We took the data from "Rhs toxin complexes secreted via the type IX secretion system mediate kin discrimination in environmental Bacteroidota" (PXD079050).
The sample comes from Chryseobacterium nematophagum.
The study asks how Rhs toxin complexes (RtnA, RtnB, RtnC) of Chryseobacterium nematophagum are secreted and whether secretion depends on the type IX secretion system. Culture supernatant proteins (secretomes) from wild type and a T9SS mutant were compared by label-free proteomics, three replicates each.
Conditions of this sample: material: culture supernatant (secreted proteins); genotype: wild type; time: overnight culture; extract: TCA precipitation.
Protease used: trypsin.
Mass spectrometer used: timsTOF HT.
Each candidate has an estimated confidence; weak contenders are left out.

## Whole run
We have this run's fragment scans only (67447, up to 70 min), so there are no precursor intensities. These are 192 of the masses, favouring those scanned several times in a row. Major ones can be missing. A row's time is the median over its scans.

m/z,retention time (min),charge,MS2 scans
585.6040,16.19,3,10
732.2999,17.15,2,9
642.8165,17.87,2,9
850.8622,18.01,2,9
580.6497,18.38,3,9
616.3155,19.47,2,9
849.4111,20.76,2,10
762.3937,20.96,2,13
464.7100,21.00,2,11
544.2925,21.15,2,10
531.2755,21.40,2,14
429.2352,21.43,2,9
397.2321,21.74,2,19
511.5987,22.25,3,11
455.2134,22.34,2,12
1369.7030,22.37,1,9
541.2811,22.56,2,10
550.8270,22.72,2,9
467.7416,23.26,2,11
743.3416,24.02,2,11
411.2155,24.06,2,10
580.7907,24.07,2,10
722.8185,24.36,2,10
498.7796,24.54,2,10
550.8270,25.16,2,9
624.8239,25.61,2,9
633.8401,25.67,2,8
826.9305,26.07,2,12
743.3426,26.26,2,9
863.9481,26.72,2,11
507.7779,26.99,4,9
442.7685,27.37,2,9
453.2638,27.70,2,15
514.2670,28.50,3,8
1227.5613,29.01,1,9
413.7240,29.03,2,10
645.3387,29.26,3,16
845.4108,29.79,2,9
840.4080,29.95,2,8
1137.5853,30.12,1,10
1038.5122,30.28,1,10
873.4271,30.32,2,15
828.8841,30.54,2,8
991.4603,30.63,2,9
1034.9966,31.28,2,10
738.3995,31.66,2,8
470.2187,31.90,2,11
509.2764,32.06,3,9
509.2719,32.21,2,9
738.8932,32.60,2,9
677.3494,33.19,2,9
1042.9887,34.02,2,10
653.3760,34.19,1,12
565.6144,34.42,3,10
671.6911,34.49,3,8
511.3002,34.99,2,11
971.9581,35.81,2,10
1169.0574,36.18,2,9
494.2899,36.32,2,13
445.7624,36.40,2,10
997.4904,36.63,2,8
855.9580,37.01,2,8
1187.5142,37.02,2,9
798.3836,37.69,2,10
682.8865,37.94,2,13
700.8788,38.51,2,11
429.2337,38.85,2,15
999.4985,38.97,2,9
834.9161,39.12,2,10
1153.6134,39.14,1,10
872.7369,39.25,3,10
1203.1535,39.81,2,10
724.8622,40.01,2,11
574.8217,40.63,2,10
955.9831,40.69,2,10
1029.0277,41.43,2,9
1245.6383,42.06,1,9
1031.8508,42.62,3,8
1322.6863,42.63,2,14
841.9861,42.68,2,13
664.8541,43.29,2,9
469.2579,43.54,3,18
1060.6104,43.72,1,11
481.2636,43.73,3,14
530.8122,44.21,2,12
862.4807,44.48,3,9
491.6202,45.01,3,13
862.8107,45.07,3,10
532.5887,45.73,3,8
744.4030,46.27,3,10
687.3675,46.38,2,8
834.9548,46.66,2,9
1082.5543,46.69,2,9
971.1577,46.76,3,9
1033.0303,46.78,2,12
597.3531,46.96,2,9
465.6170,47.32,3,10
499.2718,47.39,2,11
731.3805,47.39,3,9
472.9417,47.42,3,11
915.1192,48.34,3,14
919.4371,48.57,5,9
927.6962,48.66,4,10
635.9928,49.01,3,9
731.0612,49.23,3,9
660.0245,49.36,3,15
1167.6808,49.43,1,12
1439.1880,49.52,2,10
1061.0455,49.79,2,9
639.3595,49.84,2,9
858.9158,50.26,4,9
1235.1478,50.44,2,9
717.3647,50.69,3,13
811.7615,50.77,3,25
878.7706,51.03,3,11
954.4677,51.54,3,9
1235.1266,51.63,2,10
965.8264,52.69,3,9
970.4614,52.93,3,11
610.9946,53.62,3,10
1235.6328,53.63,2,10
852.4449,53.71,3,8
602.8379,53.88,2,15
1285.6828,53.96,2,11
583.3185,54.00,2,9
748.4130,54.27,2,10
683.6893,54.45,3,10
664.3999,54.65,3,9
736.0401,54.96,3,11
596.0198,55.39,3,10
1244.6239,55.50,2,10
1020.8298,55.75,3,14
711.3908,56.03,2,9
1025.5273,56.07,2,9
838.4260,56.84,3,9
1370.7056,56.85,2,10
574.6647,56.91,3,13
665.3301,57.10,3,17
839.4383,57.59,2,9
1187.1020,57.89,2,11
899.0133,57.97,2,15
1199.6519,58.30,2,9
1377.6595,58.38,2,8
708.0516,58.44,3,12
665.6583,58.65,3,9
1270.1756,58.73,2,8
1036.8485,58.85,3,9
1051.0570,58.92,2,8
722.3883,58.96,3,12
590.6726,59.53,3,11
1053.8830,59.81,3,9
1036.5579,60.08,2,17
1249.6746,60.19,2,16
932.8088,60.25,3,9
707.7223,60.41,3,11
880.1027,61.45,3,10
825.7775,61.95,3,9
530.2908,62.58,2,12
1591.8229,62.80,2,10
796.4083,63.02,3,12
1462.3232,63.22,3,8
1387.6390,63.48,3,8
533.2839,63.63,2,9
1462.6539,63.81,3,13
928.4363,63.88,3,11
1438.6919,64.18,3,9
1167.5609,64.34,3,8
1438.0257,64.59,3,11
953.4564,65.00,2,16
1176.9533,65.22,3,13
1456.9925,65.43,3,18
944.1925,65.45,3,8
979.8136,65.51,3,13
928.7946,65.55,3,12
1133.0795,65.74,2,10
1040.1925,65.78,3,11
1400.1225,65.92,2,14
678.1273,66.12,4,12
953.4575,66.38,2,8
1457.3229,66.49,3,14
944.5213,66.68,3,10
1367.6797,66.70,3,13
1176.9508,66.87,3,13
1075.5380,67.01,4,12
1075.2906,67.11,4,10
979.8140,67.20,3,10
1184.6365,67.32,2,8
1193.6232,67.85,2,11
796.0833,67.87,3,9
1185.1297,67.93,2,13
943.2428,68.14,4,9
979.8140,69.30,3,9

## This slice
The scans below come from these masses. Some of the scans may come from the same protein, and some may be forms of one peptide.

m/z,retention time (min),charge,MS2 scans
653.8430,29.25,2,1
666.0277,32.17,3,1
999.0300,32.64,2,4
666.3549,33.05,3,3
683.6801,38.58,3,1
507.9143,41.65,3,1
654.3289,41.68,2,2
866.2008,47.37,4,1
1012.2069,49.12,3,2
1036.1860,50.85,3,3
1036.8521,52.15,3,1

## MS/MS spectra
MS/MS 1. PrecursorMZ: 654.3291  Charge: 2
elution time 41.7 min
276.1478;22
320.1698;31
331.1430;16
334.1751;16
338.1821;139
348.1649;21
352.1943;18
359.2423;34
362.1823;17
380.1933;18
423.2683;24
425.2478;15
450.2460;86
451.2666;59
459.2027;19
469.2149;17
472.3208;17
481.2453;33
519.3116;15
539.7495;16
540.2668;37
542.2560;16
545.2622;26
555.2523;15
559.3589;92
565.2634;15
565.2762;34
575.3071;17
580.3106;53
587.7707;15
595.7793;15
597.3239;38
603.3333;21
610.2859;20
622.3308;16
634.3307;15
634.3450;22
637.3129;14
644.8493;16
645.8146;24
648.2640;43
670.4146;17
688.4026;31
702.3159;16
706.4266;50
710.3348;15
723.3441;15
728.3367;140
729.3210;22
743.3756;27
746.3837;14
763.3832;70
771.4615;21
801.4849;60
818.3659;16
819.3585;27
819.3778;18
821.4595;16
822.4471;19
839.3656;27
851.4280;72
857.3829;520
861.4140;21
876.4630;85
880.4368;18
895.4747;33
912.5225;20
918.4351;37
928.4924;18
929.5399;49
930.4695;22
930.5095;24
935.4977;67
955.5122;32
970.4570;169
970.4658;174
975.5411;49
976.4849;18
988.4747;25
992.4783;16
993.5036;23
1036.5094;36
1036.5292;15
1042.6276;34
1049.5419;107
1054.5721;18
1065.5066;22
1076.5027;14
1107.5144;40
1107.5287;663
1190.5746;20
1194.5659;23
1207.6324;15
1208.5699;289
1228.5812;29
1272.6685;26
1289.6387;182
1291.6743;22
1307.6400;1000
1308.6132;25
Best hit: VTHIEYDAFGR (confidence 99%)
Protein: RHS repeat-associated core domain-containing protein (D1632_15395, A0A3M7L9P9)
Matched peaks: 320.17 [b3-H2O+] | 338.18 [b3+] | 362.18 [y3-NH3+] | 380.19 [int HIE] | 450.25 [y4+] | 451.27 [b4+] | 545.26 [y9-H2O++] | 565.28 [y5+] | 580.31 [b5+] | 595.78 [y10-H2O++] | 645.81 [precursor-NH3++] | 710.33 [y6-H2O+] | 728.34 [y6+] | 743.38 [b6+] | 839.37 [y7-H2O+] | 857.38 [y7+] | 970.47 [y8+] | 1076.50 [b9+] | 1107.53 [y9+] | 1190.57 [y10-H2O+] | 1208.57 [y10+] | 1307.64 [precursor+]

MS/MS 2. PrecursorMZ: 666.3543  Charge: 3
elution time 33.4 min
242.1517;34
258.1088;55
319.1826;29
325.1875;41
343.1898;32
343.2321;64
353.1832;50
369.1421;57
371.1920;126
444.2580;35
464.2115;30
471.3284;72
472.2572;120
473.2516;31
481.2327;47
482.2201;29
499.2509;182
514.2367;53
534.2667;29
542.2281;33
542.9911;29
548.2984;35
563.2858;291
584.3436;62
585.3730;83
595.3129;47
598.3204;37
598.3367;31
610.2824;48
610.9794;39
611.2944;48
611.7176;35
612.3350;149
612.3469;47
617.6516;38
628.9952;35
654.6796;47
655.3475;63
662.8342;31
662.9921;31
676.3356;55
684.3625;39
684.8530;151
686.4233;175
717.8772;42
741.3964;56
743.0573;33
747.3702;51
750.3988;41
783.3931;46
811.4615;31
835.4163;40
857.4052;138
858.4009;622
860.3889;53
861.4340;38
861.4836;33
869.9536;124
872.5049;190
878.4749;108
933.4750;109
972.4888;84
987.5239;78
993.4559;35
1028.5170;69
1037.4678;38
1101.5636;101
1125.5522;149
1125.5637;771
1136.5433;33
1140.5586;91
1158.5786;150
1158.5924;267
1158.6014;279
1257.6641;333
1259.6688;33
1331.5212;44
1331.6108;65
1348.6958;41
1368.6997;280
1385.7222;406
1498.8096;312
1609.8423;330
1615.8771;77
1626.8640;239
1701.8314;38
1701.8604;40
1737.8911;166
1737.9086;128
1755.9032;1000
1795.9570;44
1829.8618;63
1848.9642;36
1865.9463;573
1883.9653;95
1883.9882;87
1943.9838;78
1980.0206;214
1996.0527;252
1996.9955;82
Best hit: LQQ(deam)QIQVGNDWTNKPVK (confidence 50%); LQ(deam)QQIQVGNDWTNKPVK (confidence 35%); IQQ(deam)QIQVGNDWTNKPVK (confidence 10%)
Protein: RHS repeat-associated core domain-containing protein (D1632_15395, A0A3M7L9P9)
Matched peaks for the first candidate: 242.15 [b2+] | 258.11 [int QQ(deam)] | 343.23 [y3+] | 353.18 [b3-H2O+] | 371.19 [b3+] | 471.33 [y4+] | 481.23 [b4-H2O+] | 482.22 [b4-NH3+] | 499.25 [b4+] | 584.34 [a5+] | 585.37 [y5+] | 595.31 [b5-NH3+] | 612.34 [b5+] | 684.36 [y12-H2O++] | 684.85 [y12-NH3++] | 686.42 [y6+] | 741.40 [y13-NH3++] | 869.95 [y15-NH3++] | 872.50 [y7+] | 878.47 [b8-H2O+] | 933.48 [y16-H2O++] | 987.52 [y8+] | 1101.56 [y9+] | 1125.55 [b10+] | 1158.59 [y10+] | 1257.66 [y11+] | 1368.70 [y12-NH3+] | 1385.72 [y12+] | 1498.81 [y13+] | 1609.84 [y14-NH3+] | 1626.86 [y14+] | 1737.89 [y15-H2O+] | 1755.90 [y15+] | 1865.95 [y16-H2O+] | 1883.97 [y16+]

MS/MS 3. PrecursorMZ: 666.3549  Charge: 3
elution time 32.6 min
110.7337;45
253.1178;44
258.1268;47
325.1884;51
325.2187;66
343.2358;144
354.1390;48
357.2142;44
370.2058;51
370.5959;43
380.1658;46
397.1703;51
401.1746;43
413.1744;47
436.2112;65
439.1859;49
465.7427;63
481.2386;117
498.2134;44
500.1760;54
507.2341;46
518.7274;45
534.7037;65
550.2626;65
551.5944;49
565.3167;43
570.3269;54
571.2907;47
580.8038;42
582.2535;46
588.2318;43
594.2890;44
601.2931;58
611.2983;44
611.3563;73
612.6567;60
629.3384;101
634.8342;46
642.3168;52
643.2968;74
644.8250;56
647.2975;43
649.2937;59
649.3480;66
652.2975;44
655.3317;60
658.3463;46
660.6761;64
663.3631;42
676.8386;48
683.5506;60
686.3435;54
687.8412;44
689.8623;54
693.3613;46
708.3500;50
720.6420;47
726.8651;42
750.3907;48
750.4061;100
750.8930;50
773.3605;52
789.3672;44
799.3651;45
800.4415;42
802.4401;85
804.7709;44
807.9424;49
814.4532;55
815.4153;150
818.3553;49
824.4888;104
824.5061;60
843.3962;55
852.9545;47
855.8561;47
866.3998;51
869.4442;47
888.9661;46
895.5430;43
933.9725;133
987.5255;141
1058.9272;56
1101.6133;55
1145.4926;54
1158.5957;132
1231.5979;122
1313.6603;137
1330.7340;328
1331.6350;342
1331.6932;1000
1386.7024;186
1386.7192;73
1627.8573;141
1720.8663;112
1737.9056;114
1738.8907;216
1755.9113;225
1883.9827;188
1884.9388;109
Best hit: LQQQIQ(deam)VGNDWTNKPVK (confidence 75%); IQQQIQ(deam)VGNDWTNKPVK (confidence 15%)
The I/L forms fit the peaks equally well.
Protein: RHS repeat-associated core domain-containing protein (D1632_15395, A0A3M7L9P9)
Matched peaks for the first candidate: 343.24 [y3+] | 370.21 [b3+] | 481.24 [b4-NH3+] | 571.29 [y10-NH3++] | 611.36 [b5+] | 629.34 [y11++] | 660.68 [precursor-NH3+++] | 750.39 [y13++] | 750.89 [y13++ iso1] | 869.44 [y15-H2O++] | 933.97 [y16-NH3++] | 987.53 [y8+] | 1158.60 [y10+] | 1386.70 [y12+] | 1627.86 [y14+] | 1737.91 [y15-H2O+] | 1738.89 [y15-NH3+] | 1755.91 [y15+] | 1883.98 [y16+]

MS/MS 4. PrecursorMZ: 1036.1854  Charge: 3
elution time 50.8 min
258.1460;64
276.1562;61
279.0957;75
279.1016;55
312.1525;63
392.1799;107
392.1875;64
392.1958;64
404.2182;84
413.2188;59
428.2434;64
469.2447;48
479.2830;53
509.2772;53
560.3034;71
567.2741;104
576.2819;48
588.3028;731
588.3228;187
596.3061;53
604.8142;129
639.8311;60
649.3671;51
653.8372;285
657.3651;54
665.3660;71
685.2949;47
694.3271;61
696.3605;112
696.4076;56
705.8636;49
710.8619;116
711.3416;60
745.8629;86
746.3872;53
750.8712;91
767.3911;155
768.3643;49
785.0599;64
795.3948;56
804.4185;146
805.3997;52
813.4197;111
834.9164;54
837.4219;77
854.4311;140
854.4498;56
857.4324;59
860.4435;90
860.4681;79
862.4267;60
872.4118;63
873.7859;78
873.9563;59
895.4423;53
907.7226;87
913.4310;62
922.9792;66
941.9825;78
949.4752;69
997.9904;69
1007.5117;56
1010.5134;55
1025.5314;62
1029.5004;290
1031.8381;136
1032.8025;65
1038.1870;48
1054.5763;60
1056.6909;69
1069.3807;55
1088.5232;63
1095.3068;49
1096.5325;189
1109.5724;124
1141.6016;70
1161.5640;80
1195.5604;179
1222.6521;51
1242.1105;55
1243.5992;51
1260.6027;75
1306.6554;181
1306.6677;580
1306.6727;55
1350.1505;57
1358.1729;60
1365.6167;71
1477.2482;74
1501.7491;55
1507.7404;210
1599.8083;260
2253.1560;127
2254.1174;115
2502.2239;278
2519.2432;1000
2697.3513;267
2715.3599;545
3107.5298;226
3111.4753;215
Best hit: DYLPVPQSSTGNGAIVSNPLGNASSIYGAEK (confidence 99%)
Protein: RHS repeat-associated core domain-containing protein (D1632_15395, A0A3M7L9P9)
Matched peaks: 258.15 [y2-H2O+] | 276.16 [y2+] | 279.10 [b2+] | 392.18 [b3+] | 404.22 [y4+] | 567.27 [y5+] | 588.30 [b5+] | 596.31 [y12-H2O++] | 653.84 [y13++] | 710.86 [y14++] | 745.86 [y15-NH3++] | 767.39 [y7+] | 795.39 [b7-H2O+] | 813.42 [b7+] | 854.43 [y8+] | 860.44 [y17++] | 1088.52 [b10+] | 1096.53 [y11+] | 1306.67 [y13+] | 1358.17 [y28++] | 1507.74 [y15+] | 1599.81 [b16+] | 2253.16 [b23+] | 2502.22 [y26-NH3+] | 2519.24 [y26+] | 2697.35 [y28-H2O+] | 2715.36 [y28+]

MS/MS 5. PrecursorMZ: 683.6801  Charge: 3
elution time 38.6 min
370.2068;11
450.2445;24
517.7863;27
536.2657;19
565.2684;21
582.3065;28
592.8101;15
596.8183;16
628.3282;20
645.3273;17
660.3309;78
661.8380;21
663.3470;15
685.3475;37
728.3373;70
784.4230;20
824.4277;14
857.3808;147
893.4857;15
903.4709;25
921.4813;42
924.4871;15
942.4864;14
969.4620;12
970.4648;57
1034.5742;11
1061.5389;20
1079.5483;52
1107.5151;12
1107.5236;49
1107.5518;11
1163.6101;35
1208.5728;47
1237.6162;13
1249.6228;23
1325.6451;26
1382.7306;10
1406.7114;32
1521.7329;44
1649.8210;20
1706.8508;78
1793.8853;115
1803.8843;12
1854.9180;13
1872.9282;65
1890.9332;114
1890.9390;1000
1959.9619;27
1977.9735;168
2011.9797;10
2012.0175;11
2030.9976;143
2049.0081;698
Relative to scan 1, the neutral mass is about 741.37 Da heavier. Recurring here: scan 1's y4+, y5+, y6+, y7+, y8+, y9+ and y10+. Shifted by that mass: scan 1's b3+ to 1079.55 (b11+ here).
Best hit: ASPSGKDVVTHIEYDAFGR (confidence 99%)
Protein: RHS repeat-associated core domain-containing protein (D1632_15395, A0A3M7L9P9)
Matched peaks: 370.21 [int PSGK] | 450.24 [y4+] | 565.27 [y5+] | 596.82 [b12++] | 728.34 [y6+] | 857.38 [y7+] | 924.49 [b10-H2O+] | 942.49 [b10+] | 970.46 [y8+] | 1061.54 [b11-H2O+] | 1079.55 [b11+] | 1107.52 [y9+] | 1208.57 [y10+] | 1406.71 [y12+] | 1521.73 [y13+] | 1649.82 [y14+] | 1706.85 [y15+] | 1793.89 [y16+] | 1872.93 [y17-H2O+] | 1890.93 [y17+] | 1959.96 [y18-H2O+] | 1977.97 [y18+] | 2049.01 [precursor+]

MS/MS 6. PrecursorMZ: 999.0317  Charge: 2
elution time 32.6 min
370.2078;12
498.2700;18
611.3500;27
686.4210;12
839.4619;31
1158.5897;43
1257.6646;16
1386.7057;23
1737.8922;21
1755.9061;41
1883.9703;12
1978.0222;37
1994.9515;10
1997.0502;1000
Best hit: LQQQIQ(deam)VGNDWTNKPVK (confidence 80%); IQQQIQ(deam)VGNDWTNKPVK (confidence 15%)
The I/L forms fit the peaks equally well.
Protein: RHS repeat-associated core domain-containing protein (D1632_15395, A0A3M7L9P9)
Matched peaks for the first candidate: 370.21 [b3+] | 498.27 [b4+] | 611.35 [b5+] | 686.42 [y6+] | 839.46 [b7+] | 1158.59 [y10+] | 1257.66 [y11+] | 1386.71 [y12+] | 1737.89 [y15-H2O+] | 1755.91 [y15+] | 1883.97 [y16+] | 1997.05 [precursor+]

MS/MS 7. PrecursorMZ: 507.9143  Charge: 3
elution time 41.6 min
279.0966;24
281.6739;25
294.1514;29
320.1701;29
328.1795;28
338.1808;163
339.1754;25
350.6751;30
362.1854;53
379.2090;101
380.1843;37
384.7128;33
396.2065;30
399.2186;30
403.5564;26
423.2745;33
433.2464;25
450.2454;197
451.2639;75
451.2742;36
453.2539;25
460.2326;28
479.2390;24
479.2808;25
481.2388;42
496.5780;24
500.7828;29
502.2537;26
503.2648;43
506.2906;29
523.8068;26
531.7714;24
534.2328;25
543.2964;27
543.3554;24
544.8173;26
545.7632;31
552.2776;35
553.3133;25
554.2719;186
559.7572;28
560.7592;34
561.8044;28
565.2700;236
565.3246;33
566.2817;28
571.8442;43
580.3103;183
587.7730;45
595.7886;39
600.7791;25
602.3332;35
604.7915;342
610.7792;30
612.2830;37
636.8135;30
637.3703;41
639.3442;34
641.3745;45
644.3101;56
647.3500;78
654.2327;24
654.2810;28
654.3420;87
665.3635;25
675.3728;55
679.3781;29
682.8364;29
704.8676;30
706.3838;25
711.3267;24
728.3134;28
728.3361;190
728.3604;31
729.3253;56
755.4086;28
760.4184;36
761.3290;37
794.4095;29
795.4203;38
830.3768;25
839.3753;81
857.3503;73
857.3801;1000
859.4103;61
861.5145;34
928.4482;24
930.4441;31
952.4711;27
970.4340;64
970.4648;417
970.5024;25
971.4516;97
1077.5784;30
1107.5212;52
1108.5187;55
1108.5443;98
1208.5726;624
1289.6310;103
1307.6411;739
Against scan 1, this peptide measures about 214.08 Da heavier. Shared peaks include scan 1's y4+, y5+, y6+, y7+, y8+, y9+ and y10+.
Best hit: DVVTHIEYDAFGR (confidence 99%)
Protein: RHS repeat-associated core domain-containing protein (D1632_15395, A0A3M7L9P9)
Matched peaks: 279.10 [int YD] | 320.17 [int VTH-H2O] | 338.18 [int VTH] | 362.19 [y3-NH3+] | 379.21 [y3+] | 450.25 [y4+] | 451.26 [int VTHI] | 479.24 [b8++] | 481.24 [int THIE] | 552.28 [b5+] | 554.27 [y9++] | 565.27 [y5+] | 595.79 [y10-H2O++] | 604.79 [y10++] | 637.37 [a6+] | 647.35 [b6-H2O+] | 665.36 [b6+] | 728.34 [y6+] | 794.41 [b7+] | 839.38 [y7-H2O+] | 857.38 [y7+] | 970.46 [y8+] | 1107.52 [y9+] | 1108.52 [y9+ iso1] | 1208.57 [y10+] | 1289.63 [y11-H2O+] | 1307.64 [y11+]

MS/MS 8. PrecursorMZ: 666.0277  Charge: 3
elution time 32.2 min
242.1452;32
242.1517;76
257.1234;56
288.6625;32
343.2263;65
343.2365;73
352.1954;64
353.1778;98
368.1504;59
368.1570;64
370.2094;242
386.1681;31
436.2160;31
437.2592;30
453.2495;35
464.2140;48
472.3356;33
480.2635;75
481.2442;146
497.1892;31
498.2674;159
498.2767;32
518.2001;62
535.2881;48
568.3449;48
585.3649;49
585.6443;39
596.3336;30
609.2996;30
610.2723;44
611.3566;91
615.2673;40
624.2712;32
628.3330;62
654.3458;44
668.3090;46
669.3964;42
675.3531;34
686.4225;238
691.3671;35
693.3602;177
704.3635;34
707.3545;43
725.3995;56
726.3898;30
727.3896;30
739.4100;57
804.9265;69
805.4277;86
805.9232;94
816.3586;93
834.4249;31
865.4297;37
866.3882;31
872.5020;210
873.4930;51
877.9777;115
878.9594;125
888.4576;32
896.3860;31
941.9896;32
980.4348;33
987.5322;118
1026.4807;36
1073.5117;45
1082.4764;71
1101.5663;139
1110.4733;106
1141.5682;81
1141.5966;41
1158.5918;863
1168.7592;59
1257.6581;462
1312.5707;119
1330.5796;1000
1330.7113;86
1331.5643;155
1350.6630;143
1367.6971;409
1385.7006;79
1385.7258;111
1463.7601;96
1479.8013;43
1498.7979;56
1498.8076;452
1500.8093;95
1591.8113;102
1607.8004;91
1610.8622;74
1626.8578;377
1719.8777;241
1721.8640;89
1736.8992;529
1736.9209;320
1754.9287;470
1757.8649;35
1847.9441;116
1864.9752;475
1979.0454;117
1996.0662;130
Best hit: LQQQIQVGNDWTNKPVK (confidence 70%); IQQQIQVGNDWTNKPVK (confidence 30%)
The I/L forms fit the peaks equally well.
Protein: RHS repeat-associated core domain-containing protein (D1632_15395, A0A3M7L9P9)
Matched peaks for the first candidate: 242.15 [b2+] | 257.12 [int QQ] | 343.24 [y3+] | 352.20 [b3-H2O+] | 353.18 [b3-NH3+] | 370.21 [b3+] | 386.17 [int VGND] | 480.26 [b4-H2O+] | 481.24 [b4-NH3+] | 498.27 [b4+] | 568.34 [y5-NH3+] | 585.36 [y5+] | 585.64 [y15+++] | 611.36 [b5+] | 628.33 [y16+++] | 669.40 [y6-NH3+] | 686.42 [y6+] | 693.36 [y12++] | 739.41 [b6+] | 804.93 [y14-H2O++] | 805.43 [y14-NH3++] | 805.92 [y14-NH3++ iso1] | 872.50 [y7+] | 877.98 [y15++] | 941.99 [y16++] | 987.53 [y8+] | 1101.57 [y9+] | 1141.57 [y10-NH3+] | 1158.59 [y10+] | 1257.66 [y11+] | 1367.70 [y12-H2O+] | 1385.73 [y12+] | 1498.80 [y13+] | 1626.86 [y14+] | 1736.90 [y15-H2O+] | 1754.93 [y15+] | 1864.98 [y16-H2O+] | 1996.07 [precursor+]

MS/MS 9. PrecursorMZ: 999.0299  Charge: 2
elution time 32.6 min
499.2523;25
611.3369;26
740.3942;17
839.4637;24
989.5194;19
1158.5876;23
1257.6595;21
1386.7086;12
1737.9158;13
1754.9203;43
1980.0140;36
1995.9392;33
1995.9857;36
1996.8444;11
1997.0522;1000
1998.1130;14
Best hit: LQ(deam)QQIQVGNDWTNKPVK (confidence 65%); IQ(deam)QQIQVGNDWTNKPVK (confidence 15%); anything else (confidence 20%)
The I/L forms fit the peaks equally well.
Protein: RHS repeat-associated core domain-containing protein (D1632_15395, A0A3M7L9P9), if the peptide is right
Matched peaks for the first candidate: 499.25 [b4+] | 740.39 [b6+] | 839.46 [b7+] | 1158.59 [y10+] | 1257.66 [y11+] | 1754.92 [y15+] | 1997.05 [precursor+]

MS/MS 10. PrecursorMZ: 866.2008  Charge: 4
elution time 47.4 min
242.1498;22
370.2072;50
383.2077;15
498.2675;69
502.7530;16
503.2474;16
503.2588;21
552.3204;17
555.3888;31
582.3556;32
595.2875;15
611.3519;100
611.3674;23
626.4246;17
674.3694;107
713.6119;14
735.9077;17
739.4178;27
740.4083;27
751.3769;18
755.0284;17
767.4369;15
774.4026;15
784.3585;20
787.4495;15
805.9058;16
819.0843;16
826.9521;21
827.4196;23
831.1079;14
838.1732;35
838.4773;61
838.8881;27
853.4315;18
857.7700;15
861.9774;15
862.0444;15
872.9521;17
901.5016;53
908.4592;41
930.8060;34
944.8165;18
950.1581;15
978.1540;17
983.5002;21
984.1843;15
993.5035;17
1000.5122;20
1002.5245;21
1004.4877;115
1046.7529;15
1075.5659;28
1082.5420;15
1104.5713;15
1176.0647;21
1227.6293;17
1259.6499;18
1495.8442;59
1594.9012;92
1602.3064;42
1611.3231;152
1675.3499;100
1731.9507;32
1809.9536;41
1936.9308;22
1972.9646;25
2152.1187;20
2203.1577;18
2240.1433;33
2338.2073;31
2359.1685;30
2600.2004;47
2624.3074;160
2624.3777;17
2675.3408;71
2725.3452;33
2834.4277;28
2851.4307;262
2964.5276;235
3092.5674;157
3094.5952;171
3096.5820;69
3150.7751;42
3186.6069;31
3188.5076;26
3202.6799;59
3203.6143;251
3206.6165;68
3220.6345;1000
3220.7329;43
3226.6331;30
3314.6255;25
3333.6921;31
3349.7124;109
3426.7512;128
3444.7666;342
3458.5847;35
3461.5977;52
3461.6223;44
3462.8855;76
Best hit: LQQQIQVGNDWTNKPVKFDYSANIADEVIK (confidence 90%)
Protein: RHS repeat-associated core domain-containing protein (D1632_15395, A0A3M7L9P9)
Matched peaks: 242.15 [b2+] | 370.21 [b3+] | 498.27 [b4+] | 611.35 [b5+] | 674.37 [y6+] | 739.42 [b6+] | 787.45 [y7+] | 827.42 [b14++] | 838.48 [b7+] | 901.50 [y8+] | 908.46 [y24+++] | 1602.31 [y28-NH3++] | 2152.12 [y19+] | 2240.14 [b19+] | 2338.21 [y20+] | 2624.31 [y23+] | 2675.34 [b23+] | 2834.43 [y25-NH3+] | 2851.43 [y25+] | 2964.53 [y26+] | 3092.57 [y27+] | 3203.61 [y28-NH3+] | 3220.63 [y28+]

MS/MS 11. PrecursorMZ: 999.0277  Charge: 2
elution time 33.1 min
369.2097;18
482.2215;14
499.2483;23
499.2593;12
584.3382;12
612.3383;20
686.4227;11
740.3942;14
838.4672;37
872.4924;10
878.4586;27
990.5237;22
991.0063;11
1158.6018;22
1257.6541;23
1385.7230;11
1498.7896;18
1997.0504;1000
Best hit: LQQ(deam)QIQVGNDWTNKPVK (confidence 40%); LQQQ(deam)IQVGNDWTNKPVK (confidence 40%); LQ(deam)QQIQVGNDWTNKPVK (confidence 5%)
The site of the modification is ambiguous.
Protein: RHS repeat-associated core domain-containing protein (D1632_15395, A0A3M7L9P9)
Matched peaks for the first candidate: 482.22 [b4-NH3+] | 499.25 [b4+] | 584.34 [a5+] | 612.34 [b5+] | 686.42 [y6+] | 740.39 [b6+] | 872.49 [y7+] | 878.46 [y15++] | 990.52 [precursor-NH3++] | 1158.60 [y10+] | 1257.65 [y11+] | 1385.72 [y12+] | 1498.79 [y13+] | 1997.05 [precursor+]

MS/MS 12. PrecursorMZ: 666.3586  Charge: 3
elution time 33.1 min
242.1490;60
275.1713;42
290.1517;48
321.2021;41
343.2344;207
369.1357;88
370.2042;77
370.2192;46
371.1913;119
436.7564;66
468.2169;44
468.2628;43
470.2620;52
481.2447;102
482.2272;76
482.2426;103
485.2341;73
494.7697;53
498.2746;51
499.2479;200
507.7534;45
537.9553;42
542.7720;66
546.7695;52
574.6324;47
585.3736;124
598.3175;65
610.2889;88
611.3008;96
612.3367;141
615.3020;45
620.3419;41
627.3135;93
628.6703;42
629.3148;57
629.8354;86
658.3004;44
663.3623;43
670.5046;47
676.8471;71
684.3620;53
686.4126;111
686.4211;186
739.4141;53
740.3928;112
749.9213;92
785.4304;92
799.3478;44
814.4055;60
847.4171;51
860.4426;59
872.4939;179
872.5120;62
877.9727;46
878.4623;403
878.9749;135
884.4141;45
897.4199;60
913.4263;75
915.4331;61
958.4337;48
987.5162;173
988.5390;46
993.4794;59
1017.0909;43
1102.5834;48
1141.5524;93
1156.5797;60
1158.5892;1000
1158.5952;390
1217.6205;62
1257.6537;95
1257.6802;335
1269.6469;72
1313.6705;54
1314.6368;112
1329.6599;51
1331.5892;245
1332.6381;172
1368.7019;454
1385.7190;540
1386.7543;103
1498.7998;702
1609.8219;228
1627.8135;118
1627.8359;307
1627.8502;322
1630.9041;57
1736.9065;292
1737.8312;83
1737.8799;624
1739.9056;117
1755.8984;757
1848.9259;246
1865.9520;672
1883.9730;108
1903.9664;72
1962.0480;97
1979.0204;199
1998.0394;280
Best hit: LQQ(deam)QIQVGNDWTNKPVK (confidence 55%); LQQQ(deam)IQVGNDWTNKPVK (confidence 30%); IQQQ(deam)IQVGNDWTNKPVK (confidence 5%); LQ(deam)QQIQVGNDWTNKPVK (confidence 5%)
Protein: RHS repeat-associated core domain-containing protein (D1632_15395, A0A3M7L9P9)
Matched peaks for the first candidate: 242.15 [b2+] | 343.23 [y3+] | 371.19 [b3+] | 436.76 [y7++] | 481.24 [b4-H2O+] | 482.23 [b4-NH3+] | 499.25 [b4+] | 542.77 [y9-NH3++] | 585.37 [y5+] | 612.34 [b5+] | 684.36 [y12-H2O++] | 686.42 [y6+] | 740.39 [b6+] | 872.49 [y7+] | 878.46 [y15++] | 987.52 [y8+] | 1141.55 [y10-NH3+] | 1158.59 [y10+] | 1257.65 [y11+] | 1368.70 [y12-NH3+] | 1385.72 [y12+] | 1498.80 [y13+] | 1609.82 [y14-NH3+] | 1737.88 [y15-H2O+] | 1755.90 [y15+] | 1865.95 [y16-H2O+] | 1883.97 [y16+]

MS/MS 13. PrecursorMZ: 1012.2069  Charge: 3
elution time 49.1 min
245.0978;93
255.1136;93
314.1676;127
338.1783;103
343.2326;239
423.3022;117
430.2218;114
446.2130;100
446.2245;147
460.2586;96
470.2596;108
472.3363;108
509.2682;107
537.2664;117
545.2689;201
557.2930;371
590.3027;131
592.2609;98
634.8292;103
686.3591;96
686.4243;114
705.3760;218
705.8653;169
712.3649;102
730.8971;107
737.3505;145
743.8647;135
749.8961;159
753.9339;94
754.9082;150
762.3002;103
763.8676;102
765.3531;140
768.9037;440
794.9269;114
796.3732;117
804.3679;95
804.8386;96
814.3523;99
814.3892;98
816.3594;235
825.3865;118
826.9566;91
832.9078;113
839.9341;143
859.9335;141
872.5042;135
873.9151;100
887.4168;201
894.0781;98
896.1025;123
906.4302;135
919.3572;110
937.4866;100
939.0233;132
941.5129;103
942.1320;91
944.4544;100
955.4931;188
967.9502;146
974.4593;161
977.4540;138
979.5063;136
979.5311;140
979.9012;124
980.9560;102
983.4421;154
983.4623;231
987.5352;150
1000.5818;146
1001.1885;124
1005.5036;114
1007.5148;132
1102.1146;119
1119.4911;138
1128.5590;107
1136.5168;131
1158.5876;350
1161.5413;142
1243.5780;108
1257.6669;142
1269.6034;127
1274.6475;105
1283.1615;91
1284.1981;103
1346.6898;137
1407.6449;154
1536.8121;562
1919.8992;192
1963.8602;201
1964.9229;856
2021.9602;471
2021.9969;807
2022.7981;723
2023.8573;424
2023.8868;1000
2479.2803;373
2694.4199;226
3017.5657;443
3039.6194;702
Best hit: VLEQSPLDRLQQQ(deam)IQVGNDWTNKPVK (confidence 60%); VLEQSPLDRLQ(deam)QQIQVGNDWTNKPVK (confidence 15%); VLEQSPLDRLQQ(deam)QIQVGNDWTNKPVK (confidence 15%)
The site of the modification is ambiguous.
Protein: RHS repeat-associated core domain-containing protein (D1632_15395, A0A3M7L9P9)
Matched peaks for the first candidate: 343.23 [y3+] | 470.26 [b4+] | 557.29 [b5+] | 686.42 [y6+] | 749.90 [y13++] | 768.90 [b13++] | 872.50 [y7+] | 939.02 [b16++] | 987.54 [y8+] | 1158.59 [y10+] | 1257.67 [y11+] | 1274.65 [y22-NH3++] | 1283.16 [y22++] | 1346.69 [b23++] | 1536.81 [b13+]

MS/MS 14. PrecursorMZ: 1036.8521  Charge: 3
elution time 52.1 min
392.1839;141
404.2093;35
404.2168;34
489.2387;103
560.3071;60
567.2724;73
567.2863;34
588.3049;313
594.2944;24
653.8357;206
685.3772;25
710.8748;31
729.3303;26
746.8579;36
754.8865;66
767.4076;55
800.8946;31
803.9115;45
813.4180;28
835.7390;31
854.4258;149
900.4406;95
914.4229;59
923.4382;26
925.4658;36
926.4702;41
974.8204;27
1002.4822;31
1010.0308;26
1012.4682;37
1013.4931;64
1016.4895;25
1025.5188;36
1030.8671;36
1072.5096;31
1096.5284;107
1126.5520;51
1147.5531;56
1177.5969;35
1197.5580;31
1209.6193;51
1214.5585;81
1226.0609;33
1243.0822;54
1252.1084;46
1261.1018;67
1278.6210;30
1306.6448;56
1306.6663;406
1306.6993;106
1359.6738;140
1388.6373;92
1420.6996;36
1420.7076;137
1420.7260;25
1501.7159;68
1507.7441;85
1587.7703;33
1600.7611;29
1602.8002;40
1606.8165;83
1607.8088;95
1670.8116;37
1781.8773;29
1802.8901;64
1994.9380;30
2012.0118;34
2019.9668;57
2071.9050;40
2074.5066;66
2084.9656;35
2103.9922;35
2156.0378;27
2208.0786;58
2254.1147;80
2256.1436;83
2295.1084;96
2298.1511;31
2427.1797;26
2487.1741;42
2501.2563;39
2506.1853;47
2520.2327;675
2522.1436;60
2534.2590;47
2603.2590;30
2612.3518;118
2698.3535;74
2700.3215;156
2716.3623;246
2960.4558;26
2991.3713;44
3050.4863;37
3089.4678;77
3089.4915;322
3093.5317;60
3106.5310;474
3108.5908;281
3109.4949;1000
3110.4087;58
Best hit: DYLPVPQSSTGN(deam)GAIVSNPLGNASSIYGAEK via the M+1 peak (confidence 90%)
Protein: RHS repeat-associated core domain-containing protein (D1632_15395, A0A3M7L9P9)
Matched peaks: 392.18 [b3+] | 404.22 [y4+] | 489.24 [b4+] | 560.31 [a5+] | 567.27 [y5+] | 588.30 [b5+] | 653.84 [y13++] | 767.41 [y7+] | 803.91 [y16++] | 813.42 [b7+] | 854.43 [y8+] | 900.44 [b8+] | 925.47 [y9+] | 926.47 [y9+ iso1] | 1096.53 [y11+] | 1209.62 [y12+] | 1252.11 [y26-NH3++] | 1306.67 [y13+] | 1388.64 [b14+] | 1420.71 [y14+] | 1501.72 [b15+] | 1507.74 [y15+] | 1600.76 [b16+] | 1606.82 [y16+] | 1607.81 [y16+ iso1] | 1670.81 [b17-NH3+] | 1994.94 [b20-NH3+] | 2012.01 [b20+] | 2019.97 [y21+] | 2103.99 [y22-NH3+] | 2208.08 [y23+] | 2254.11 [b23+] | 2295.11 [y24+] | 2520.23 [y26+] | 2698.35 [y28-H2O+] | 2716.36 [y28+]

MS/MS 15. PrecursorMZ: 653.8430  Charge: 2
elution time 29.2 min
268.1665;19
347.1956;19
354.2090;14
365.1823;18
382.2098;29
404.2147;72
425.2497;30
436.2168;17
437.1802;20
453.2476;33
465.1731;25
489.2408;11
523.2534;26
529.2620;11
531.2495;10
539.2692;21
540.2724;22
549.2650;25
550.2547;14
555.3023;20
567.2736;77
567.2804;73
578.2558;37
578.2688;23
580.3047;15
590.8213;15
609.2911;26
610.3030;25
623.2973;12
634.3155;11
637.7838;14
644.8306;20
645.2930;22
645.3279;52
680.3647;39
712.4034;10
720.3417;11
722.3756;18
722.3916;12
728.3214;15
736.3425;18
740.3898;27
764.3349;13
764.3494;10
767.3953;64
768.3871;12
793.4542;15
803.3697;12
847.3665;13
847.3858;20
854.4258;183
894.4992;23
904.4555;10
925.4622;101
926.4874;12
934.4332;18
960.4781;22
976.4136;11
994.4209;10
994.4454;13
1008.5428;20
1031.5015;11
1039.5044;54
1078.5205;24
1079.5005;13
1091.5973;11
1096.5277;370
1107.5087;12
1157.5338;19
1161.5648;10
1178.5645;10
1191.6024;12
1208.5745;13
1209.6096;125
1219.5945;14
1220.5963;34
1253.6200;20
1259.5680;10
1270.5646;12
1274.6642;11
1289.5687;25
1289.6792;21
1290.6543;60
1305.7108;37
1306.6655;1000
Compared with scan 4, the neutral mass is about 1799.86 Da lighter. Recurring here: that scan's y4+, y5+, y7+, y8+ and y11+.
Best hit: PLGNASSIYGAEK (confidence 99%)
Protein: RHS repeat-associated core domain-containing protein (D1632_15395, A0A3M7L9P9)
Matched peaks: 268.17 [b3+] | 347.20 [y3+] | 365.18 [b4-NH3+] | 382.21 [b4+] | 404.21 [y4+] | 425.25 [a5+] | 436.22 [b5-NH3+] | 453.25 [b5+] | 523.25 [b6-NH3+] | 540.27 [b6+] | 549.27 [y5-H2O+] | 550.25 [y5-NH3+] | 567.28 [y5+] | 609.29 [b7-H2O+] | 644.83 [precursor-H2O++] | 645.33 [precursor-NH3++] | 680.36 [y6+] | 712.40 [a8+] | 722.38 [b8-H2O+] | 740.39 [b8+] | 767.40 [y7+] | 854.43 [y8+] | 925.46 [y9+] | 960.48 [b10+] | 1031.50 [b11+] | 1039.50 [y10+] | 1078.52 [y11-H2O+] | 1079.50 [y11-NH3+] | 1096.53 [y11+] | 1191.60 [y12-H2O+] | 1209.61 [y12+] | 1306.67 [precursor+]

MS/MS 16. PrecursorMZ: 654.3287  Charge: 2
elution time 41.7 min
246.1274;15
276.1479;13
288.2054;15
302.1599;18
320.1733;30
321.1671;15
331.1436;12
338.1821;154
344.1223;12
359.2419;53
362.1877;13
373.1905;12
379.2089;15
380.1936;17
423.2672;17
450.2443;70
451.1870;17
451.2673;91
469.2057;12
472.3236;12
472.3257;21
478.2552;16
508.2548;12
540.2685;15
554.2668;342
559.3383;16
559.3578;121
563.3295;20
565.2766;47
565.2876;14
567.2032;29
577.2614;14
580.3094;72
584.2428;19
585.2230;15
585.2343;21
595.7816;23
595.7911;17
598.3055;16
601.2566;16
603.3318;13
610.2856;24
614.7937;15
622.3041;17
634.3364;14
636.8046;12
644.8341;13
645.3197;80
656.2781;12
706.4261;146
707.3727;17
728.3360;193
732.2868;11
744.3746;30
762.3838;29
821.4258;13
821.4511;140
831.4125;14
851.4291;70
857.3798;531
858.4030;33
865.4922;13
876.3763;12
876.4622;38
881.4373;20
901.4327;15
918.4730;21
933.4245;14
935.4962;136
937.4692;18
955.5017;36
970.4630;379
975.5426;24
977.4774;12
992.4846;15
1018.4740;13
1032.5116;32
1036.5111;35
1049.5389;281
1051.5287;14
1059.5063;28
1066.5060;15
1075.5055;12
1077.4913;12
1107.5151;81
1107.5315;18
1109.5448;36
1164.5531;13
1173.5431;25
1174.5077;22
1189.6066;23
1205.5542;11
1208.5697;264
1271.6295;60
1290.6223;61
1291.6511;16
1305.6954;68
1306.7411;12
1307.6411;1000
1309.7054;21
Same precursor as scan 1 and at about the same time. Shared peaks include scan 1's b5+, y4+, y5+, y6+, y7+, y8+, y9+ and y10+.
Best hit: VTHIEYDAFGR (confidence 99%)
Protein: RHS repeat-associated core domain-containing protein (D1632_15395, A0A3M7L9P9)
Matched peaks: 320.17 [b3-H2O+] | 338.18 [b3+] | 379.21 [y3+] | 380.19 [int HIE] | 450.24 [y4+] | 451.27 [b4+] | 554.27 [y9++] | 565.28 [y5+] | 580.31 [b5+] | 595.78 [y10-H2O++] | 645.32 [precursor-H2O++] | 728.34 [y6+] | 857.38 [y7+] | 858.40 [b7+] | 970.46 [y8+] | 1107.52 [y9+] | 1208.57 [y10+] | 1307.64 [precursor+]

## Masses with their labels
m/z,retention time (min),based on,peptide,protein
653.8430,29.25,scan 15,PLGNASSIYGAEK,RHS repeat-associated core domain-containing protein (A0A3M7L9P9)
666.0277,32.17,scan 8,LQQQIQVGNDWTNKPVK (I or L uncertain),RHS repeat-associated core domain-containing protein (A0A3M7L9P9)
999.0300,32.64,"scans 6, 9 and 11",LQQQIQ(deam)VGNDWTNKPVK (I or L uncertain),RHS repeat-associated core domain-containing protein (A0A3M7L9P9)
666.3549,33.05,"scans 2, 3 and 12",LQQQIQ(deam)VGNDWTNKPVK (I or L uncertain),RHS repeat-associated core domain-containing protein (A0A3M7L9P9)
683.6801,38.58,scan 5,ASPSGKDVVTHIEYDAFGR,RHS repeat-associated core domain-containing protein (A0A3M7L9P9)
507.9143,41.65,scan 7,DVVTHIEYDAFGR,RHS repeat-associated core domain-containing protein (A0A3M7L9P9)
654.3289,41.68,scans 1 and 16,VTHIEYDAFGR,RHS repeat-associated core domain-containing protein (A0A3M7L9P9)
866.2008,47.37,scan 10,LQQQIQVGNDWTNKPVKFDYSANIADEVIK,RHS repeat-associated core domain-containing protein (A0A3M7L9P9)
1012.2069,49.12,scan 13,VLEQSPLDRLQQQ(deam)IQVGNDWTNKPVK (site uncertain),RHS repeat-associated core domain-containing protein (A0A3M7L9P9)
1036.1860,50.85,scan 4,DYLPVPQSSTGNGAIVSNPLGNASSIYGAEK,RHS repeat-associated core domain-containing protein (A0A3M7L9P9)
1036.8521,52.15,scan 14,DYLPVPQSSTGN(deam)GAIVSNPLGNASSIYGAEK via the M+1 peak,RHS repeat-associated core domain-containing protein (A0A3M7L9P9)

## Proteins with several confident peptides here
- Scans 1, 2, 3, 4, 5, 6, 7, 8, 10, 11, 12, 13, 14, 15 and 16: 8 peptides of RHS repeat-associated core domain-containing protein (D1632_15395, A0A3M7L9P9). These scans cover residues 68-86, 90-120 and 126-164 of its 1097 residues. Scan 9 may belong here too.